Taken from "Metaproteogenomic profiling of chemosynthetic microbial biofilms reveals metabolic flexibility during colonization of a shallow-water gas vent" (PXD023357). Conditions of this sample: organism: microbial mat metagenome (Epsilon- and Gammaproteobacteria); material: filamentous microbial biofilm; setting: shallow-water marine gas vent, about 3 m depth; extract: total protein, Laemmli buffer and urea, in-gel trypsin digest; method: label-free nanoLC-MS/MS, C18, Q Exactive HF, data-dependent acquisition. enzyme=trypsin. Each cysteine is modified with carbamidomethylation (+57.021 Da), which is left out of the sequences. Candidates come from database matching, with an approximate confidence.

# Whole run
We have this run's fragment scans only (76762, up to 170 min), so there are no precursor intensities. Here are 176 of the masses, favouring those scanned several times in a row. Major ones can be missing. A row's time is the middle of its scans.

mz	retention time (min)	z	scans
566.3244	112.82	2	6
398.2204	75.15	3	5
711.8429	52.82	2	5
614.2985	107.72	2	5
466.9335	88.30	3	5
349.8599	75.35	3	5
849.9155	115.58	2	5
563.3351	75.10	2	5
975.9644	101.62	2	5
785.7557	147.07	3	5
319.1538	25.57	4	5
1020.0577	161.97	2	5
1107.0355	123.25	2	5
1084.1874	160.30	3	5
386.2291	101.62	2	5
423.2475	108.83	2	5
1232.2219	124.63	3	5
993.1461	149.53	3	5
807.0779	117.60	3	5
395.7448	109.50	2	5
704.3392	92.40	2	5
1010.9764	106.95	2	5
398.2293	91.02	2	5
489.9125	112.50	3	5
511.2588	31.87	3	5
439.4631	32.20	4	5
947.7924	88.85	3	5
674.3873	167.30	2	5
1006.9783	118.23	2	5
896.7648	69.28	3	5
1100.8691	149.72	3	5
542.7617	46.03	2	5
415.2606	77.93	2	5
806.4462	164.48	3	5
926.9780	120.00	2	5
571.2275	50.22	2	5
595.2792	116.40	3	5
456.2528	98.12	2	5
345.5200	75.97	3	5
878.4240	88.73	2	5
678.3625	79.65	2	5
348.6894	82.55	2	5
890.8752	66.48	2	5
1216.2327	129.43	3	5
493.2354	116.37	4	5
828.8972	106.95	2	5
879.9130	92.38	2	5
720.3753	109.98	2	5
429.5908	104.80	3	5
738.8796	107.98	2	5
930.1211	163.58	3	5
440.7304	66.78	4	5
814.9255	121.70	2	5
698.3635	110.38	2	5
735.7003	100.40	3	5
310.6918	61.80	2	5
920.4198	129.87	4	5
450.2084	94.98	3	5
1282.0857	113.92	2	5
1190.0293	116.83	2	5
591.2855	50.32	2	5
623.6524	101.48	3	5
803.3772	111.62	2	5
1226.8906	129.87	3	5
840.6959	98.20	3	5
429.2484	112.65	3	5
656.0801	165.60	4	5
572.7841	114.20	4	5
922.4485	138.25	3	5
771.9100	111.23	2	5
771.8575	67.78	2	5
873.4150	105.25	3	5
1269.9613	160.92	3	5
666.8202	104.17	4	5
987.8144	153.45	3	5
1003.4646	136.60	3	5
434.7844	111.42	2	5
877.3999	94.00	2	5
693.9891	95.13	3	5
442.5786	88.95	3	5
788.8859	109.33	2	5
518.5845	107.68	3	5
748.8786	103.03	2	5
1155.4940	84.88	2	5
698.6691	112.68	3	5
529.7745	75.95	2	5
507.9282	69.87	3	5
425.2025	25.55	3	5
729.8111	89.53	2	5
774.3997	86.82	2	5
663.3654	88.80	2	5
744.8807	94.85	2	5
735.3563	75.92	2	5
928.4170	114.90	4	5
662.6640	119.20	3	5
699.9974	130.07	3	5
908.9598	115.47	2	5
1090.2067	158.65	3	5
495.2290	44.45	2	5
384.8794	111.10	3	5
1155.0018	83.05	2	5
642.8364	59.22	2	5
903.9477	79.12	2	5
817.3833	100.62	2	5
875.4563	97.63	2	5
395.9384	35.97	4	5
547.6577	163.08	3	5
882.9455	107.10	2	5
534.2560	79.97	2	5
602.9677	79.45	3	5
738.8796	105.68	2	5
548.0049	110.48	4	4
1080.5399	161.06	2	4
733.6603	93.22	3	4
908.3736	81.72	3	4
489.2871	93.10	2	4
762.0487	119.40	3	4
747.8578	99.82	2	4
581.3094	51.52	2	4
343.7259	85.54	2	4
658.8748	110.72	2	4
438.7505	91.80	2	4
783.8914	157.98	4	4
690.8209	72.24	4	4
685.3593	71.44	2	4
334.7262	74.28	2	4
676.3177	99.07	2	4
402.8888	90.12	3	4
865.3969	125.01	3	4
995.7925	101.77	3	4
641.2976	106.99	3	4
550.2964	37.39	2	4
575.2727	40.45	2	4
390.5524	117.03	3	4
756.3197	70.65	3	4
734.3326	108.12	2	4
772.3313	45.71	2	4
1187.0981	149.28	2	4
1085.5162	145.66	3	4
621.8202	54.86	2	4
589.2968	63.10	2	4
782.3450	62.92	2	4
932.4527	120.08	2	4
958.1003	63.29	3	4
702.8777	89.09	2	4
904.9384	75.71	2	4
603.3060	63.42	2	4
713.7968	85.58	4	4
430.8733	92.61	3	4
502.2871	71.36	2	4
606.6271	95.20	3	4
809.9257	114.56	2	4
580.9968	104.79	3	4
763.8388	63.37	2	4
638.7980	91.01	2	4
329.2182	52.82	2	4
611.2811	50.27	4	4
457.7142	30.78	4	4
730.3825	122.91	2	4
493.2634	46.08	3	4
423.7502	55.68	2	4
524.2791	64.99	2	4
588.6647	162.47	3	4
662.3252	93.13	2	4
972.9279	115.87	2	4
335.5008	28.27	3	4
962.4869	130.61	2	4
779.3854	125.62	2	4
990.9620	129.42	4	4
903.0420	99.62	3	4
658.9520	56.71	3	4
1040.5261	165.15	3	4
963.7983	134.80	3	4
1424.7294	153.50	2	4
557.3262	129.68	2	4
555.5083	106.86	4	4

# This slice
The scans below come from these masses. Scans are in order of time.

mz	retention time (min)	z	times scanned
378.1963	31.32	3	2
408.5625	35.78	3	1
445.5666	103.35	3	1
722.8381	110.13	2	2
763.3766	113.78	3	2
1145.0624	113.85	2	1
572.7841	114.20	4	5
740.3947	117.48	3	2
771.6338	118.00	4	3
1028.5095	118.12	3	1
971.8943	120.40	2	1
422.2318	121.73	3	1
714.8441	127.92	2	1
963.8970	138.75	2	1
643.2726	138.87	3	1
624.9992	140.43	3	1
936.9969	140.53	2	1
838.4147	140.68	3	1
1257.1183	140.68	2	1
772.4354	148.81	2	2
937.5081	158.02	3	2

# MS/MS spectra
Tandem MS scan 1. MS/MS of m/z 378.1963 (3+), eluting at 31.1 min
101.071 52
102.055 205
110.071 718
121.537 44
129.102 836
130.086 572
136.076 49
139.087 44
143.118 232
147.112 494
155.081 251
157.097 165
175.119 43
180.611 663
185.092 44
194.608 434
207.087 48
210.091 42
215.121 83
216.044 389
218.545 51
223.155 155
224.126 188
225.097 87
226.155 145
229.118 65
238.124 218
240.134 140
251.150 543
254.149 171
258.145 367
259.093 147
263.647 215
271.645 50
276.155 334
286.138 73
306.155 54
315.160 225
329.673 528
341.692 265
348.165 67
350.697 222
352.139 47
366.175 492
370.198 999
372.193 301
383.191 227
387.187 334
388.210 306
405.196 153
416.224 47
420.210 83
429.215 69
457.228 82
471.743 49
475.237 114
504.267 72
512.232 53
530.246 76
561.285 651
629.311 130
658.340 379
Assignment: none found

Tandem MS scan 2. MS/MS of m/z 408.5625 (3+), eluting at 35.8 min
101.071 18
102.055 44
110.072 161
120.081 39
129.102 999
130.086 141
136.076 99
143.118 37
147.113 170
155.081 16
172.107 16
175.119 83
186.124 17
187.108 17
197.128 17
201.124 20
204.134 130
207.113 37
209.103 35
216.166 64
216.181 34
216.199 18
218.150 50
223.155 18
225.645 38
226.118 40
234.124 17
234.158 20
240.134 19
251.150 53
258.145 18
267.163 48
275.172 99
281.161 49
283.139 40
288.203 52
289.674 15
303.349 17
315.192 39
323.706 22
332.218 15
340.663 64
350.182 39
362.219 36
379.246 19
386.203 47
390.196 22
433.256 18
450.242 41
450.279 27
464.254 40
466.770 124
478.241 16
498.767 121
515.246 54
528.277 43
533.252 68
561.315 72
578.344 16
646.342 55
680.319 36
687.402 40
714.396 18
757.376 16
Assignment: none found

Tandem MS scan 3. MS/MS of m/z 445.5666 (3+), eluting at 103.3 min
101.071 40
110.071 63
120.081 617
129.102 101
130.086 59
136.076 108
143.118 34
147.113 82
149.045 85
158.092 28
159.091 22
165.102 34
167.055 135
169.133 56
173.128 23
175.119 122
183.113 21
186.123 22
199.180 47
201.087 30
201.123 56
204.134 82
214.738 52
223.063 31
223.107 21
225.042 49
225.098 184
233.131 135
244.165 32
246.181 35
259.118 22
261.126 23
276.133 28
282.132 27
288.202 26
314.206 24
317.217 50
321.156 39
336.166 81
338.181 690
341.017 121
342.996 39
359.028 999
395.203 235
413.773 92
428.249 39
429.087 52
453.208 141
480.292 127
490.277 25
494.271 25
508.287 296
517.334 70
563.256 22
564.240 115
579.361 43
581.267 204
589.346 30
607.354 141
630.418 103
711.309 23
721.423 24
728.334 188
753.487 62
Assignment: SHLGIVFQDYR (prob. 99%)
Assignments:
y1 +R 175.12
y3 +DY 453.21
y4 +Q 581.27
y5 +F 728.33
b2 +SH 225.10
b3 +L 338.18
b4 +G 395.20
b5 +I 508.29
b6 +V 607.35
y1-17 158.09
y2-17 321.16
y4-18 563.26
y4-17 564.24
y4-18^2+ 282.13
y5-17 711.31
b5-18 490.28
b6-18 589.35
a5 480.29
a6 579.36
internal FQ 276.13
immonium Q 101.07
immonium H 110.07
immonium F 120.08
immonium Y 136.08

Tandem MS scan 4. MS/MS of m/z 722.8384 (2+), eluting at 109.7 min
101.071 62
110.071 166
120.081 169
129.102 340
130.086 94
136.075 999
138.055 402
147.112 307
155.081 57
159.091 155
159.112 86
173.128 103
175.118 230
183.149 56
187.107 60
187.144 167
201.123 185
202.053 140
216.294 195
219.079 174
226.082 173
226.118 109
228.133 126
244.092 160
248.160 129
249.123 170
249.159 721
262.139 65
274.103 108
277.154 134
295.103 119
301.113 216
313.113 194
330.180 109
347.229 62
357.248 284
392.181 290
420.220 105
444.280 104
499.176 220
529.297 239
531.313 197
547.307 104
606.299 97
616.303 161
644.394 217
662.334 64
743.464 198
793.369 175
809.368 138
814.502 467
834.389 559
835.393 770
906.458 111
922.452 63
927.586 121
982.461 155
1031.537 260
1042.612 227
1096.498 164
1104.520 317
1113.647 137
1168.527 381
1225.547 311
Assignment: YLDMIM(+15.99)DAEVTK (prob. 75%); or YLDM(+15.99)IMDAEVTK (prob. 25%)
Assignments for the first candidate:
y1 +K 147.11
y2 +T 248.16
y3 +V 347.23
y5 +AE 547.31
y6 +D 662.33
y7 +M(+15.99) 809.37
y8 +I 922.45
y10 +DM 1168.53
b2 +YL 277.15
b3 +D 392.18
y1-18 129.10
y1-17 130.09
y5-18 529.30
y10-64 1104.52
a2 249.16
immonium Y 136.08

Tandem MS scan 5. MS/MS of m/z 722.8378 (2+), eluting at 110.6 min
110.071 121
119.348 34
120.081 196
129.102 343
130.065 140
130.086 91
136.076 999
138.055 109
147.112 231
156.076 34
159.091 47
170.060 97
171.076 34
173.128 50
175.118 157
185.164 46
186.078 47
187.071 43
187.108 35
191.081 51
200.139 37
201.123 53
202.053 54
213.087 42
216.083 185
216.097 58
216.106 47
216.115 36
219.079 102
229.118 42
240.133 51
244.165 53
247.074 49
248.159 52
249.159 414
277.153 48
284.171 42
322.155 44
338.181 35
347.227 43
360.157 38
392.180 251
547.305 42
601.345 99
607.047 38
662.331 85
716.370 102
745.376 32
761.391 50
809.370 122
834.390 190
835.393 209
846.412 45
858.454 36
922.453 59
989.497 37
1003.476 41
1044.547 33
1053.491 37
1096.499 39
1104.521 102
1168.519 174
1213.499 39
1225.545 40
Assignment: YLDMIM(+15.99)DAEVTK (prob. 99%)
Assignments:
y1 +K 147.11
y2 +T 248.16
y3 +V 347.23
y5 +AE 547.31
y6 +D 662.33
y7 +M(+15.99) 809.37
y8 +I 922.45
y9 +M 1053.49
y10 +D 1168.52
b2 +YL 277.15
b3 +D 392.18
y1-18 129.10
y1-17 130.09
y8-64 858.45
y9-64 989.50
y10-64 1104.52
a2 249.16
internal VT-28 173.13
internal DA 187.07
internal VT 201.12
internal DM-28 219.08
internal LD 229.12
internal DM 247.07
internal LDM 360.16
immonium Y 136.08

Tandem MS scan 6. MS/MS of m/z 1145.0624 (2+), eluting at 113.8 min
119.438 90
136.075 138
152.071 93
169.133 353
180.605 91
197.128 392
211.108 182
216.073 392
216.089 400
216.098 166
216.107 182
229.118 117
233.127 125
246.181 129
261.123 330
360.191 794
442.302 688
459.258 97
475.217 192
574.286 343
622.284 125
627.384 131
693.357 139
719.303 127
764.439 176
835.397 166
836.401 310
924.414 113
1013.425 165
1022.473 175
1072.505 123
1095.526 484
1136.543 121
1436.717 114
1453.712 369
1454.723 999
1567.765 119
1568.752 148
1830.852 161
Assignment: VPYVDFNPYEYHHGQPVVK via the M+1 peak (prob. 98%)
Assignments:
y2 +VK 246.18
y4 +PV 442.30
y6 +GQ 627.38
y7 +H 764.44
y12 1453.71
y13 +N 1567.77
b2 +VP 197.13
b3 +Y 360.19
b4 +V 459.26
b5 +D 574.29
b7 +FN 835.40
a2 169.13
internal PY-28 233.13
internal PY 261.12
internal PYVD 475.22
internal PYVDF 622.28
immonium Y 136.08
b7 M+1 836.40
y12 M+1 1454.72

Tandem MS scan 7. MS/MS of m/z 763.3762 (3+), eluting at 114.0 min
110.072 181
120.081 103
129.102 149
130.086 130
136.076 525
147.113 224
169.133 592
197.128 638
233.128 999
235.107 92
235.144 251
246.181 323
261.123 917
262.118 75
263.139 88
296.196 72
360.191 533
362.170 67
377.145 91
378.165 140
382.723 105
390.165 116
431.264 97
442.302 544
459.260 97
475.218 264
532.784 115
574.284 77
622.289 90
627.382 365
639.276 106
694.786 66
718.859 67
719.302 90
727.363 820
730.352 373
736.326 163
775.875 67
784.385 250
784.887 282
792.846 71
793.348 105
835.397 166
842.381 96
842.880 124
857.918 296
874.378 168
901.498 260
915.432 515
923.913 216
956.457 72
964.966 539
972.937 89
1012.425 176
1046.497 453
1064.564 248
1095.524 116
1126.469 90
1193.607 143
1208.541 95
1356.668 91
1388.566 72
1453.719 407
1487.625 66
Assignment: VPYVDFNPYEYHHGQPVVK (prob. 99%)
Assignments:
y1 +K 147.11
y2 +V 246.18
y4 +PV 442.30
y6 +GQ 627.38
y7^2+ +H 382.72
y8 +H 901.50
y9 +Y 1064.56
y9^2+ 532.78
y10 +E 1193.61
y11 +Y 1356.67
y12 +P 1453.72
y12^2+ 727.36
y13^2+ +N 784.39
y14^2+ +F 857.92
y15^2+ +D 915.43
y16^2+ +V 964.97
y17^2+ +Y 1046.50
y18^3+ +P 730.35
b2 +VP 197.13
b3 +Y 360.19
b4 +V 459.26
b5 +D 574.28
b7 +FN 835.40
b15^2+ 923.91
y1-18 129.10
y1-17 130.09
y13-17^2+ 775.88
y16-17^2+ 956.46
a2 169.13
a4 431.26
internal PY-28 233.13
internal YV-28 235.14
internal PY 261.12
internal FN 262.12
internal YV 263.14
internal PVV 296.20
internal VDF 362.17
internal DFN 377.15
internal YVD 378.17
internal PYE 390.17
internal PYVD 475.22
internal PYVDF 622.29
internal PYVDFN 736.33
immonium H 110.07
immonium F 120.08
immonium Y 136.08
y13^2+ M+1 784.89

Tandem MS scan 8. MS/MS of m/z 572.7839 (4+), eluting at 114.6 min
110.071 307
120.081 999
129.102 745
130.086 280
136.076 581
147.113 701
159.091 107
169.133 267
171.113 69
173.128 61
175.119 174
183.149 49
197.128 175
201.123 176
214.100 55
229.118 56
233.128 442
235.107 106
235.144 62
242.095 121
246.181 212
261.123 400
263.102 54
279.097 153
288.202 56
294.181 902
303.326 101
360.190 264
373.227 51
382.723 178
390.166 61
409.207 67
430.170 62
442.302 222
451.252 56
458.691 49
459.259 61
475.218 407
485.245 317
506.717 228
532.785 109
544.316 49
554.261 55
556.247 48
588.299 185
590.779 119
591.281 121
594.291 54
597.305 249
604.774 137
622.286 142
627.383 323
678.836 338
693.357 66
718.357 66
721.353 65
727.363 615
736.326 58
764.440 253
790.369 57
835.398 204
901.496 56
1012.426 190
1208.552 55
Same neutral mass as scan 7, in a different charge state. Shared peaks include that scan's y1, y2, y4, y6, y7^2+, y8, y9^2+ and y12^2+.
Assignment: VPYVDFNPYEYHHGQPVVK (prob. 99%)
Assignments:
y1 +K 147.11
y2 +V 246.18
y3^2+ +V 173.13
y4 +P 442.30
y6 +GQ 627.38
y7 +H 764.44
y7^2+ 382.72
y8 +H 901.50
y8^2+ 451.25
y9^2+ +Y 532.79
y10^2+ +E 597.31
y11^2+ +Y 678.84
y12^2+ +P 727.36
y12^3+ 485.25
b2 +VP 197.13
b3 +Y 360.19
b4 +V 459.26
b6 +DF 721.35
b7 +N 835.40
y1-18 129.10
y1-17 130.09
y10-18^2+ 588.30
y12-18^2+ 718.36
a2 169.13
a6 693.36
internal PY-28 233.13
internal DF-28 235.11
internal PY 261.12
internal DF 263.10
internal PYE 390.17
internal EYH 430.17
internal PYVD 475.22
internal PYVDF 622.29
internal PYVDFN 736.33
immonium H 110.07
immonium F 120.08
immonium Y 136.08

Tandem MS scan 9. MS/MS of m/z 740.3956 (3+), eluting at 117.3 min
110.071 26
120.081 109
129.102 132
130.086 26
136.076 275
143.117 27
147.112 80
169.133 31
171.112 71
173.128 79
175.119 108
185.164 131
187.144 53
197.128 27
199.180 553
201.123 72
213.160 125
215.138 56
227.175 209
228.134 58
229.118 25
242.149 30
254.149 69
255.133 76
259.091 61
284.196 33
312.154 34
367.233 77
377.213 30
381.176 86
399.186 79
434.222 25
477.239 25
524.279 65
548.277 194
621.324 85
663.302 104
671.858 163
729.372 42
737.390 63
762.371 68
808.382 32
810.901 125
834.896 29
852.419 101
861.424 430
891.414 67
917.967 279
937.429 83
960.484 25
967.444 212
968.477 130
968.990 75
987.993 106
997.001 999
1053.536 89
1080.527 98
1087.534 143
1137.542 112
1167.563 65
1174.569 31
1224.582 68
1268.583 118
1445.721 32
Assignment: no confident match

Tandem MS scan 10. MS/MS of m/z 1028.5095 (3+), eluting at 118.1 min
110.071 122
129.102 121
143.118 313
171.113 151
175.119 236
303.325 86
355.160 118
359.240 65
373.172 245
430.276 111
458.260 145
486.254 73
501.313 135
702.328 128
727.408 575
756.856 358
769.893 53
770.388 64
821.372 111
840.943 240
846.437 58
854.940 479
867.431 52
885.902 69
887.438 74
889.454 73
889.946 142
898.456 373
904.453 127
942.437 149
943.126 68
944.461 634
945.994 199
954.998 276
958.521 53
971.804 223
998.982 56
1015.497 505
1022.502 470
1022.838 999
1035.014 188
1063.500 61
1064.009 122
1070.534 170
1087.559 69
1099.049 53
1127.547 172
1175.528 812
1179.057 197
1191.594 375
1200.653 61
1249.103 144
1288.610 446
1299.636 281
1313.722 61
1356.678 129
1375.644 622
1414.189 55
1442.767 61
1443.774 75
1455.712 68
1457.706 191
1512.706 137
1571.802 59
Assignment: GISDLTDKKEILEEHSLCAGCPEAAALR (prob. 99%)
Assignments:
y1 +R 175.12
y3 +AL 359.24
y4 +A 430.28
y5 +A 501.31
y7 +PE 727.41
y8 +C 887.44
y9 +G 944.46
y10 +A 1015.50
y11 +C 1175.53
y12 +L 1288.61
y13 +S 1375.64
y14 +H 1512.71
y14^2+ 756.86
y15^2+ +E 821.37
y16^2+ +E 885.90
y17^2+ +L 942.44
y18^2+ +I 998.98
y19^2+ +E 1063.50
y20^2+ +K 1127.55
y21^2+ +K 1191.59
y22^2+ +D 1249.10
y23^2+ +T 1299.64
y26^3+ +SDL 971.80
b2 +GI 171.11
b4 +SD 373.17
b5 +L 486.25
b7 +TD 702.33
b9 +KK 958.52
b10 +E 1087.56
b11 +I 1200.65
b12 +L 1313.72
b13 +E 1442.77
b14 +E 1571.80
b15^2+ +H 854.94
b16^2+ +S 898.46
b17^2+ +L 955.00
b18^2+ +C 1035.01
b19^2+ +A 1070.53
b20^2+ +G 1099.05
b21^2+ +C 1179.06
b4-18 355.16
b16-18^2+ 889.45
b16-17^2+ 889.95
b17-18^2+ 945.99
a2 143.12
a5 458.26
prec-18^3+ 1022.50
prec-17^3+ 1022.84
immonium H 110.07
y19^2+ M+1 1064.01
b13 M+1 1443.77

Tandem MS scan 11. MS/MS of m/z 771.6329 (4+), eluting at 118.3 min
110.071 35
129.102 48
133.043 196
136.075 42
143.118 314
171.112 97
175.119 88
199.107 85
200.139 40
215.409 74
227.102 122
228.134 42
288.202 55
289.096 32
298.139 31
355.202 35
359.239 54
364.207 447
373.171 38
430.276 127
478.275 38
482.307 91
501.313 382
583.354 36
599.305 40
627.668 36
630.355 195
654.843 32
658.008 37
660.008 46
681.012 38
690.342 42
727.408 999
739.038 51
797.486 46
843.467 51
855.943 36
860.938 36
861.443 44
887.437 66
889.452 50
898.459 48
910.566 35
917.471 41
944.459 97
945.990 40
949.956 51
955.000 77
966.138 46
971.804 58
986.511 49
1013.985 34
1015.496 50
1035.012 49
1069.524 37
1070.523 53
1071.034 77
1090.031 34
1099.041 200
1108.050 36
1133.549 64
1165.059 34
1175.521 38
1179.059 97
Same neutral mass as scan 10, at another charge and at about the same time. Shared peaks include that scan's y4, y5, y7, y8, y9, y10, y11 and y26^3+.
Assignment: GISDLTDKKEILEEHSLCAGCPEAAALR (prob. 99%)
Assignments:
y1 +R 175.12
y2 +L 288.20
y3 +A 359.24
y4 +A 430.28
y5 +A 501.31
y6 +E 630.36
y7 +P 727.41
y7^2+ 364.21
y8 +C 887.44
y9 +G 944.46
y10 +A 1015.50
y11 +C 1175.52
y26^3+ 971.80
b2 +GI 171.11
b4 +SD 373.17
b16^2+ 898.46
b16^3+ 599.31
b17^2+ +L 955.00
b18^2+ +C 1035.01
b18^3+ 690.34
b19^2+ +A 1070.52
b20^2+ +G 1099.04
b21^2+ +C 1179.06
y7-18^2+ 355.20
b16-18^2+ 889.45
b17-18^2+ 945.99
b20-18^2+ 1090.03
a2 143.12
internal PE-28 199.11
internal PE 227.10
internal CAG 289.10
internal PEA 298.14
immonium H 110.07
immonium C(cam) 133.04
b19^2+ M+1 1071.03

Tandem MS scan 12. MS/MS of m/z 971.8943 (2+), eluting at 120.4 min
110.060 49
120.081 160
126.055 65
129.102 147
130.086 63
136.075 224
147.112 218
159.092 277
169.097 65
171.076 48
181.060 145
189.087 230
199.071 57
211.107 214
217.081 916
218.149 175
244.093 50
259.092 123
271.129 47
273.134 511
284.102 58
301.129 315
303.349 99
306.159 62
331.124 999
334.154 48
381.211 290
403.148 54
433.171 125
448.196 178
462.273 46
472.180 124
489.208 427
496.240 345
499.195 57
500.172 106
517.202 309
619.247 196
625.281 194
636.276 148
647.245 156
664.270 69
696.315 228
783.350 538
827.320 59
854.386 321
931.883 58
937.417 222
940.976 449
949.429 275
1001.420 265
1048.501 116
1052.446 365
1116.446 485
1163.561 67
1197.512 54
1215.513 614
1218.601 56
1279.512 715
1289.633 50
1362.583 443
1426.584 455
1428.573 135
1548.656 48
Assignment: SENWFYDM(+15.99)ASAEDYAK (prob. 99%)
Assignments:
y1 +K 147.11
y2 +A 218.15
y3 +Y 381.21
y4 +D 496.24
y5 +E 625.28
y6 +A 696.32
y7 +S 783.35
y8 +A 854.39
y9 +M(+15.99) 1001.42
y10 +D 1116.45
y11 +Y 1279.51
y12 +F 1426.58
b2 +SE 217.08
b3 +N 331.12
b4 +W 517.20
b5 +F 664.27
y1-18 129.10
y1-17 130.09
y9-64 937.42
y10-64 1052.45
y11-64 1215.51
y12-64 1362.58
y13-64 1548.66
b2-18 199.07
b4-18 499.20
b4-17 500.17
b5-17 647.25
a2 189.09
a4 489.21
a5 636.28
internal EN 244.09
internal NW-28 273.13
internal NW 301.13
internal WF-28 306.16
internal WF 334.15
internal NWF 448.20
immonium F 120.08
immonium Y 136.08
immonium W 159.09

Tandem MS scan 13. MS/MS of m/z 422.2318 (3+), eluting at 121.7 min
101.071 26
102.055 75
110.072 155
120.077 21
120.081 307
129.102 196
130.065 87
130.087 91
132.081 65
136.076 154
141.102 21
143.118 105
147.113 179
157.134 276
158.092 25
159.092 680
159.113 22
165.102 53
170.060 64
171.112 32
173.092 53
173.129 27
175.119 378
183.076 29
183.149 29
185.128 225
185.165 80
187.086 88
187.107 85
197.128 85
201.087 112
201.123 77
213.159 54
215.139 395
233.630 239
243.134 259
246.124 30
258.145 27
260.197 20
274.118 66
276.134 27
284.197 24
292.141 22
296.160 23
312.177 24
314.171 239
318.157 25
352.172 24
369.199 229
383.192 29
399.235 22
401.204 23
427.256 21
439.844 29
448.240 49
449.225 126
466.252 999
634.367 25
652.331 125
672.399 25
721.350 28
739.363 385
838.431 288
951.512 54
Assignment: LEAIVSWPGHR (prob. 99%)
Assignments:
y1 +R 175.12
y2 +H 312.18
y3 +G 369.20
y4 +P 466.25
y4^2+ 233.63
y5 +W 652.33
y6 +S 739.36
y7 +V 838.43
y8 +I 951.51
b2 +LE 243.13
b3 +A 314.17
b4 +I 427.26
y1-17 158.09
y3-17 352.17
y4-18 448.24
y4-17 449.23
y5-17^2+ 318.16
y6-18 721.35
b3-18 296.16
a2 215.14
internal AI-28 157.13
internal VS-28 159.11
internal EA-28 173.09
internal EA-18 183.08
internal AI 185.13
internal IV-28 185.17
internal VS 187.11
internal EA 201.09
internal IV 213.16
internal SW-28 246.12
internal SW 274.12
internal AIV 284.20
internal PGH 292.14
immonium E 102.06
immonium H 110.07
immonium W 159.09

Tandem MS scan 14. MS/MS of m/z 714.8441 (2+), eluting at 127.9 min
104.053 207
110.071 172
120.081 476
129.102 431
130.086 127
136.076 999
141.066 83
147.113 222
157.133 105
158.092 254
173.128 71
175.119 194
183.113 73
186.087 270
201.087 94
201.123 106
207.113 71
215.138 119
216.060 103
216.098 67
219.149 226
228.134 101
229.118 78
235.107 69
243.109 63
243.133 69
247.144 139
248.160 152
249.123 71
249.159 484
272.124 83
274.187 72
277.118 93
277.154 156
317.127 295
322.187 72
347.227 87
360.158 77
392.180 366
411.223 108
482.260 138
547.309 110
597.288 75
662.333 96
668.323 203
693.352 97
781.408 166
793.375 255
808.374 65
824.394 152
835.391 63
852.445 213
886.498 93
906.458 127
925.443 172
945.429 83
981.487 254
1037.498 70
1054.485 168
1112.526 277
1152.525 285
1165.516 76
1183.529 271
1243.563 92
Relative to scan 5, the neutral mass is about 15.99 Da lighter. The peaks in common include that scan's b2, b3, y1, y2, y3, y5 and y6. Moved by the same mass: that scan's y7 to 793.38, y8 to 906.46, y9 to 1037.50, y10 to 1152.53.
Assignment: YLDMIMDAEVTK (prob. 99%)
Assignments:
y1 +K 147.11
y2 +T 248.16
y3 +V 347.23
y5 +AE 547.31
y6 +D 662.33
y7 +M 793.38
y8 +I 906.46
y9 +M 1037.50
y10 +D 1152.53
b2 +YL 277.15
b3 +D 392.18
y1-18 129.10
y1-17 130.09
a2 249.16
internal LDM 360.16
immonium M 104.05
immonium Y 136.08

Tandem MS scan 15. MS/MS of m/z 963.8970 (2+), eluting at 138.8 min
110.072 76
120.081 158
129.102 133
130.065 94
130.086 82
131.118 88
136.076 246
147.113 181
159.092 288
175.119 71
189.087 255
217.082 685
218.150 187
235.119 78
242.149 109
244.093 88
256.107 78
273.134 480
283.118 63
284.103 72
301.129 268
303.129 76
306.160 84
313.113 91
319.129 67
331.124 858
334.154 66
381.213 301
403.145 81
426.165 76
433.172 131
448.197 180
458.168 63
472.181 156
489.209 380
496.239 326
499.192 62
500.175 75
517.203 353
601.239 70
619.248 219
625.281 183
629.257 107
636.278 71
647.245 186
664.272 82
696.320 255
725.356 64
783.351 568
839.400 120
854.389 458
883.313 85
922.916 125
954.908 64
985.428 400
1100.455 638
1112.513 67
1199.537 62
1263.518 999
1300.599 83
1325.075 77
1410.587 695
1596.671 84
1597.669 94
Against scan 12, this peptide measures about 15.99 Da lighter. The peaks in common include scan 12's y1, y2, y3, y4, y5, y6, y7 and y8. Moved by the same mass: scan 12's y9 to 985.43, y10 to 1100.46, y11 to 1263.52, y12 to 1410.59.
Assignment: SENWFYDMASAEDYAK (prob. 99%)
Assignments:
y1 +K 147.11
y2 +A 218.15
y3 +Y 381.21
y4 +D 496.24
y5 +E 625.28
y6 +A 696.32
y7 +S 783.35
y8 +A 854.39
y9 +M 985.43
y10 +D 1100.46
y11 +Y 1263.52
y12 +F 1410.59
y13 +W 1596.67
b2 +SE 217.08
b3 +N 331.12
b4 +W 517.20
b5 +F 664.27
y1-18 129.10
y1-17 130.09
b3-18 313.11
b4-18 499.19
b4-17 500.18
b5-17 647.25
a2 189.09
a3 303.13
a4 489.21
a5 636.28
internal EN 244.09
internal NW-28 273.13
internal NW 301.13
internal WF-28 306.16
internal WF 334.15
internal SAED 403.15
internal FYD 426.17
internal NWF 448.20
immonium F 120.08
immonium Y 136.08
immonium W 159.09
y13 M+1 1597.67

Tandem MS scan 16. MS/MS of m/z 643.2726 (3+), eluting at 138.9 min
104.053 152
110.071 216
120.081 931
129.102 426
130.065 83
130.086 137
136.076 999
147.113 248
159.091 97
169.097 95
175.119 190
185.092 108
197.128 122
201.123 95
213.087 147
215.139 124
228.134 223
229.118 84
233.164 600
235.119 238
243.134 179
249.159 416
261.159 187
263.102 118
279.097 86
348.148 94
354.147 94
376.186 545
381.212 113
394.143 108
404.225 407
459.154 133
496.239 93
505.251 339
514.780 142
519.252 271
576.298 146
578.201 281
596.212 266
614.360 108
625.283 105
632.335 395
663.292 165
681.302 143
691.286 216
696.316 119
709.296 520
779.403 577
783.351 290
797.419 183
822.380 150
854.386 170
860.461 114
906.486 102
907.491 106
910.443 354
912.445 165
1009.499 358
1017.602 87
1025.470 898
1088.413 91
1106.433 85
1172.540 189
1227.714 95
Assignment: SENWFYDMASAEDYAK via the M+1 peak (prob. 90%)
Assignments:
y1 +K 147.11
y3 +YA 381.21
y4 +D 496.24
y5 +E 625.28
y6 +A 696.32
y7 +S 783.35
y8 +A 854.39
y1-18 129.10
y1-17 130.09
y2-17 201.12
immonium M 104.05
immonium F 120.08
immonium Y 136.08
immonium W 159.09

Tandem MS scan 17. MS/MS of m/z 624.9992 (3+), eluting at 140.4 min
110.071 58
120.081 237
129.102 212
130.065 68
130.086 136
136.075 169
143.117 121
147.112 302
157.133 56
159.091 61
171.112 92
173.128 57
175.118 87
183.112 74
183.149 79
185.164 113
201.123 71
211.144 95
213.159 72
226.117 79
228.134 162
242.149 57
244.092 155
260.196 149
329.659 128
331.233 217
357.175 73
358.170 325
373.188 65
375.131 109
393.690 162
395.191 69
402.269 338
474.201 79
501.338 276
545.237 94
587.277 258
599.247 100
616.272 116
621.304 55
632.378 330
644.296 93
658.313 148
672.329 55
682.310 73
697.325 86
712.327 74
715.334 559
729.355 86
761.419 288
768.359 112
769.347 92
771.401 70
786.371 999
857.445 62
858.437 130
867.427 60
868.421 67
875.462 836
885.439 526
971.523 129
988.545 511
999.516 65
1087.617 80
Assignment: NKDTGAAGAVLNEMVAAIK (prob. 99%)
Assignments:
y1 +K 147.11
y2 +I 260.20
y3 +A 331.23
y4 +A 402.27
y5 +V 501.34
y6 +M 632.38
y7 +E 761.42
y8 +N 875.46
y9 +L 988.55
y10 +V 1087.62
b3 +NKD 358.17
b6 +TGA 587.28
b7 +A 658.31
b7^2+ 329.66
b8 +G 715.33
b9 +A 786.37
b9^2+ 393.69
b10 +V 885.44
b13^2+ +LNE 621.30
y1-18 129.10
y1-17 130.09
y8-18 857.45
y8-17 858.44
y9-17 971.52
b2-17 226.12
b8-18 697.33
b9-18 768.36
b9-17 769.35
b10-18 867.43
internal AV-28 143.12
internal AV 171.11
internal VL-28 185.16
internal VL 213.16
internal LN 228.13
internal VAA 242.15
internal NE 244.09
internal LNE 357.18
internal MVAA 373.19
internal NEM 375.13
internal NEMV 474.20

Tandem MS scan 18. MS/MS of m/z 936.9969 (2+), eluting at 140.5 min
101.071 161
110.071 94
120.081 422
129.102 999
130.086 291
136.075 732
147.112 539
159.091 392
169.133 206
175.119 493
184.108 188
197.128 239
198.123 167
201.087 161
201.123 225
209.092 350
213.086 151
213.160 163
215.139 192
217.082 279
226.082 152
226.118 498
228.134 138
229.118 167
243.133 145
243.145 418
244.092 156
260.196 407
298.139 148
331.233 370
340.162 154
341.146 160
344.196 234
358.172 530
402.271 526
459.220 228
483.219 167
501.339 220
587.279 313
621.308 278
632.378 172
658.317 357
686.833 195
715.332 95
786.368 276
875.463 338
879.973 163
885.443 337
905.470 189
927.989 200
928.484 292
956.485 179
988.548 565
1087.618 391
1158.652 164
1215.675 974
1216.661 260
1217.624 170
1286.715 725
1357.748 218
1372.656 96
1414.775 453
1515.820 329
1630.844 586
Same neutral mass as scan 17, at another charge and at about the same time. Recurring here: scan 17's y2, y3, y4, y5, y6, y8, y9 and y10.
Assignment: NKDTGAAGAVLNEMVAAIK (prob. 99%)
Assignments:
y1 +K 147.11
y2 +I 260.20
y3 +A 331.23
y4 +A 402.27
y5 +V 501.34
y6 +M 632.38
y8 +NE 875.46
y9 +L 988.55
y10 +V 1087.62
y11 +A 1158.65
y12 +G 1215.68
y13 +A 1286.72
y14 +A 1357.75
y15 +G 1414.78
y16 +T 1515.82
y17 +D 1630.84
y18^2+ +K 879.97
b2 +NK 243.15
b3 +D 358.17
b4 +T 459.22
b6 +GA 587.28
b7 +A 658.32
b8 +G 715.33
b9 +A 786.37
b10 +V 885.44
b13^2+ +LNE 621.31
b14 +M 1372.66
b14^2+ 686.83
y1-18 129.10
y1-17 130.09
b2-17 226.12
b3-18 340.16
b3-17 341.15
prec-18^2+ 927.99
prec-17^2+ 928.48
internal VL 213.16
internal DT 217.08
internal NE-18 226.08
internal LN 228.13
internal NE 244.09

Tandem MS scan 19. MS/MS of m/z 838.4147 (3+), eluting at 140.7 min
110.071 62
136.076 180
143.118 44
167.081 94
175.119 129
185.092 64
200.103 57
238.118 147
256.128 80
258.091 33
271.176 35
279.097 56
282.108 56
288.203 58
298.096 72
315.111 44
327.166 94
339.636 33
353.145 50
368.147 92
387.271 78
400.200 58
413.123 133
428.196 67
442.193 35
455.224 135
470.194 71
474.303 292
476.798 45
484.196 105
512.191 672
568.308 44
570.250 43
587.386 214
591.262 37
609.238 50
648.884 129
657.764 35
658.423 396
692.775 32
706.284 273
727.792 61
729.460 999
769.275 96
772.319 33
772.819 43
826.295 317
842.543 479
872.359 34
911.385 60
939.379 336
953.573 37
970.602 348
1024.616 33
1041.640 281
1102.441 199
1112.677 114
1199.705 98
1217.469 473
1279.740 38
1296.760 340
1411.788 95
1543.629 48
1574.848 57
Assignment: HCDVPCGIYDPSAAQIAALSVIR (prob. 99%)
Assignments:
y1 +R 175.12
y2 +I 288.20
y3 +V 387.27
y4 +S 474.30
y5 +L 587.39
y6 +A 658.42
y7 +A 729.46
y8 +I 842.54
y9 +Q 970.60
y10 +A 1041.64
y11 +A 1112.68
y12 +S 1199.71
y13 +P 1296.76
y13^2+ 648.88
y14 +D 1411.79
y15 +Y 1574.85
b2 +HC 298.10
b3 +D 413.12
b4 +V 512.19
b5 +P 609.24
b6 +C 769.28
b7 +G 826.30
b8 +I 939.38
b8^2+ 470.19
b9 +Y 1102.44
b10 +D 1217.47
b11^2+ +P 657.76
b14 +SAA 1543.63
b14^2+ 772.32
y2-17 271.18
y9-17 953.57
y9-18^2+ 476.80
y10-17 1024.62
y13-17 1279.74
b13-18^2+ 727.79
a4 484.20
a8 911.39
internal PS-18 167.08
internal PS 185.09
internal AQ 200.10
internal PSA-18 238.12
internal PSA 256.13
internal PC 258.09
internal YD 279.10
internal PCG 315.11
internal PSAA 327.17
internal PCGI 428.20
internal PSAAQ 455.22
internal PSAAQI 568.31
internal PCGIY 591.26
internal PCGIYD 706.28
immonium H 110.07
immonium Y 136.08
b14^2+ M+1 772.82

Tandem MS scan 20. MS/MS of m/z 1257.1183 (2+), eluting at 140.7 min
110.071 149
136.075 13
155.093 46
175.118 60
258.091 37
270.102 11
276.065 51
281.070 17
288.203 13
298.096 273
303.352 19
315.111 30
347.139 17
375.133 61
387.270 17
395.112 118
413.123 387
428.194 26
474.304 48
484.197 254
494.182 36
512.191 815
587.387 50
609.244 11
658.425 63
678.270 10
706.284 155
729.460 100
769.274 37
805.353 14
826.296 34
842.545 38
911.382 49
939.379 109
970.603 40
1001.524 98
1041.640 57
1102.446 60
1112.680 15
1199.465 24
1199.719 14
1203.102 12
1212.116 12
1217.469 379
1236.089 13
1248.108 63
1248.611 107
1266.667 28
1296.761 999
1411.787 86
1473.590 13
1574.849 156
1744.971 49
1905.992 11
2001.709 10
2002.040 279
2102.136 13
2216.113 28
Same neutral mass as scan 19, in a different charge state and at about the same time. Shared peaks include scan 19's y8, y9, y10, y11, y12, y13, y14 and y15.
Assignment: HCDVPCGIYDPSAAQIAALSVIR (prob. 99%)
Assignments:
y1 +R 175.12
y2 +I 288.20
y3 +V 387.27
y4 +S 474.30
y5 +L 587.39
y6 +A 658.43
y7 +A 729.46
y8 +I 842.55
y9 +Q 970.60
y10 +A 1041.64
y11 +A 1112.68
y12 +S 1199.72
y13 +P 1296.76
y14 +D 1411.79
y15 +Y 1574.85
y17 +GI 1744.97
y19 +PC 2002.04
y19^2+ 1001.52
b2 +HC 298.10
b3 +D 413.12
b4 +V 512.19
b5 +P 609.24
b6 +C 769.27
b7 +G 826.30
b8 +I 939.38
b9 +Y 1102.45
b10 +D 1217.47
b3-18 395.11
b4-18 494.18
b10-18 1199.47
a2 270.10
a4 484.20
a8 911.38
prec-18^2+ 1248.11
prec-17^2+ 1248.61
internal PC 258.09
internal CD 276.07
internal PCG 315.11
internal CDV 375.13
internal PCGI 428.19
internal PCGIYD 706.28
immonium H 110.07
immonium Y 136.08

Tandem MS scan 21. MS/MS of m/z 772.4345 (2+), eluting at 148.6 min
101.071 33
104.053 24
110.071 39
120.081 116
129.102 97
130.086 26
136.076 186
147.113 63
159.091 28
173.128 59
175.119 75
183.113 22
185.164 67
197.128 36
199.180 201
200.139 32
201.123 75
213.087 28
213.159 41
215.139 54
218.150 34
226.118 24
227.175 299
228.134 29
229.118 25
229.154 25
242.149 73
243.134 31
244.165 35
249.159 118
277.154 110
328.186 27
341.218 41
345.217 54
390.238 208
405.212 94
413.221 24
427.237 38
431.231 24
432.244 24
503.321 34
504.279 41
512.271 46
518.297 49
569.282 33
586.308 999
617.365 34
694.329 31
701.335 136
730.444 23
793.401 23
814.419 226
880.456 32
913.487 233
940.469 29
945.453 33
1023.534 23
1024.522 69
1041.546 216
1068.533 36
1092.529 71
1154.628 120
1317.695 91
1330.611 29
Assignment: ILYLQVLDPQWR (prob. 99%)
Assignments:
y1 +R 175.12
y4 +PQW 586.31
y5 +D 701.34
y6 +L 814.42
y7 +V 913.49
y8 +Q 1041.55
y9 +L 1154.63
y10 +Y 1317.70
b2 +IL 227.18
b3 +Y 390.24
b4 +L 503.32
b6 +QV 730.44
y4-17 569.28
y8-18 1023.53
y8-17 1024.52
y8-18^2+ 512.27
a2 199.18
internal VL-28 185.16
internal QV-28 200.14
internal LD-28 201.12
internal DP 213.09
internal VL 213.16
internal PQ 226.12
internal QV 228.13
internal LD 229.12
internal LQ 242.15
internal LY-28 249.16
internal LY 277.15
internal VLD 328.19
internal LQV 341.22
internal YLQ 405.21
internal YLQV 504.28
internal LYLQ 518.30
immonium Q 101.07
immonium Y 136.08
immonium W 159.09

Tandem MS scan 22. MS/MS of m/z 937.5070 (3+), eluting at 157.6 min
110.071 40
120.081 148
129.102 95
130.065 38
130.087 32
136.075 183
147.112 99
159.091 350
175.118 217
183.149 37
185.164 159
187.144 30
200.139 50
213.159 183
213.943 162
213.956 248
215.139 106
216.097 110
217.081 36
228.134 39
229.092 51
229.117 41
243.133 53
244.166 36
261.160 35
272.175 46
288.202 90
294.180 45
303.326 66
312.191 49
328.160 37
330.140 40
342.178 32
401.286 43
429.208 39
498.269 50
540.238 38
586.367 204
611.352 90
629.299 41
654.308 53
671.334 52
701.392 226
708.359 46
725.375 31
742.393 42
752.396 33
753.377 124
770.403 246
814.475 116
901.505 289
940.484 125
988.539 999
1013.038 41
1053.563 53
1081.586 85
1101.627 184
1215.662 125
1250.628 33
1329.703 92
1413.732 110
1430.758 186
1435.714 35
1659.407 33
Assignment: VLETNNVPTIWITNNISSIDNAIIR (prob. 99%)
Assignments:
y1 +R 175.12
y2 +I 288.20
y3 +I 401.29
y5 +NA 586.37
y6 +D 701.39
y7 +I 814.48
y8 +S 901.51
y9 +S 988.54
y10 +I 1101.63
y11 +N 1215.66
y12 +N 1329.70
y13 +T 1430.76
b2 +VL 213.16
b6 671.33
b7 +V 770.40
b10 +PTI 1081.59
y13-17 1413.73
b6-17 654.31
b7-18 752.40
b7-17 753.38
b11-17 1250.63
a2 185.16
internal TI-28 187.14
internal NI-28 200.14
internal TI 215.14
internal TN 216.10
internal NI 228.13
internal NN 229.09
internal ID 229.12
internal LE 243.13
internal PTI-18 294.18
internal PTI 312.19
internal NNV 328.16
internal TNN 330.14
internal NNI 342.18
internal TNNV 429.21
internal PTIW 498.27
internal PTIWI 611.35
immonium W 159.09

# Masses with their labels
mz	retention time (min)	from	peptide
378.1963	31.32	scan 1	no label
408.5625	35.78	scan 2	no label
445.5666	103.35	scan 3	SHLGIVFQDYR
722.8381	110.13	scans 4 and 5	YLDMIM(+15.99)DAEVTK
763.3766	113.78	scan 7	VPYVDFNPYEYHHGQPVVK
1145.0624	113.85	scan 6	VPYVDFNPYEYHHGQPVVK via the M+1 peak
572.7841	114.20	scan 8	VPYVDFNPYEYHHGQPVVK
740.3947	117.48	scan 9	no label
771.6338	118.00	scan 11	GISDLTDKKEILEEHSLCAGCPEAAALR
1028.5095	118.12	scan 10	GISDLTDKKEILEEHSLCAGCPEAAALR
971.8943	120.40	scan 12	SENWFYDM(+15.99)ASAEDYAK
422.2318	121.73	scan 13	LEAIVSWPGHR
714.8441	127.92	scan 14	YLDMIMDAEVTK
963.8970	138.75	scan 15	SENWFYDMASAEDYAK
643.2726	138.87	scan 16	SENWFYDMASAEDYAK via the M+1 peak
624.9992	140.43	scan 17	NKDTGAAGAVLNEMVAAIK
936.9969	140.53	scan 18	NKDTGAAGAVLNEMVAAIK
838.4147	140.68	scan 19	HCDVPCGIYDPSAAQIAALSVIR
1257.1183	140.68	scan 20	HCDVPCGIYDPSAAQIAALSVIR
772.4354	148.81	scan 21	ILYLQVLDPQWR
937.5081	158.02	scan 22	VLETNNVPTIWITNNISSIDNAIIR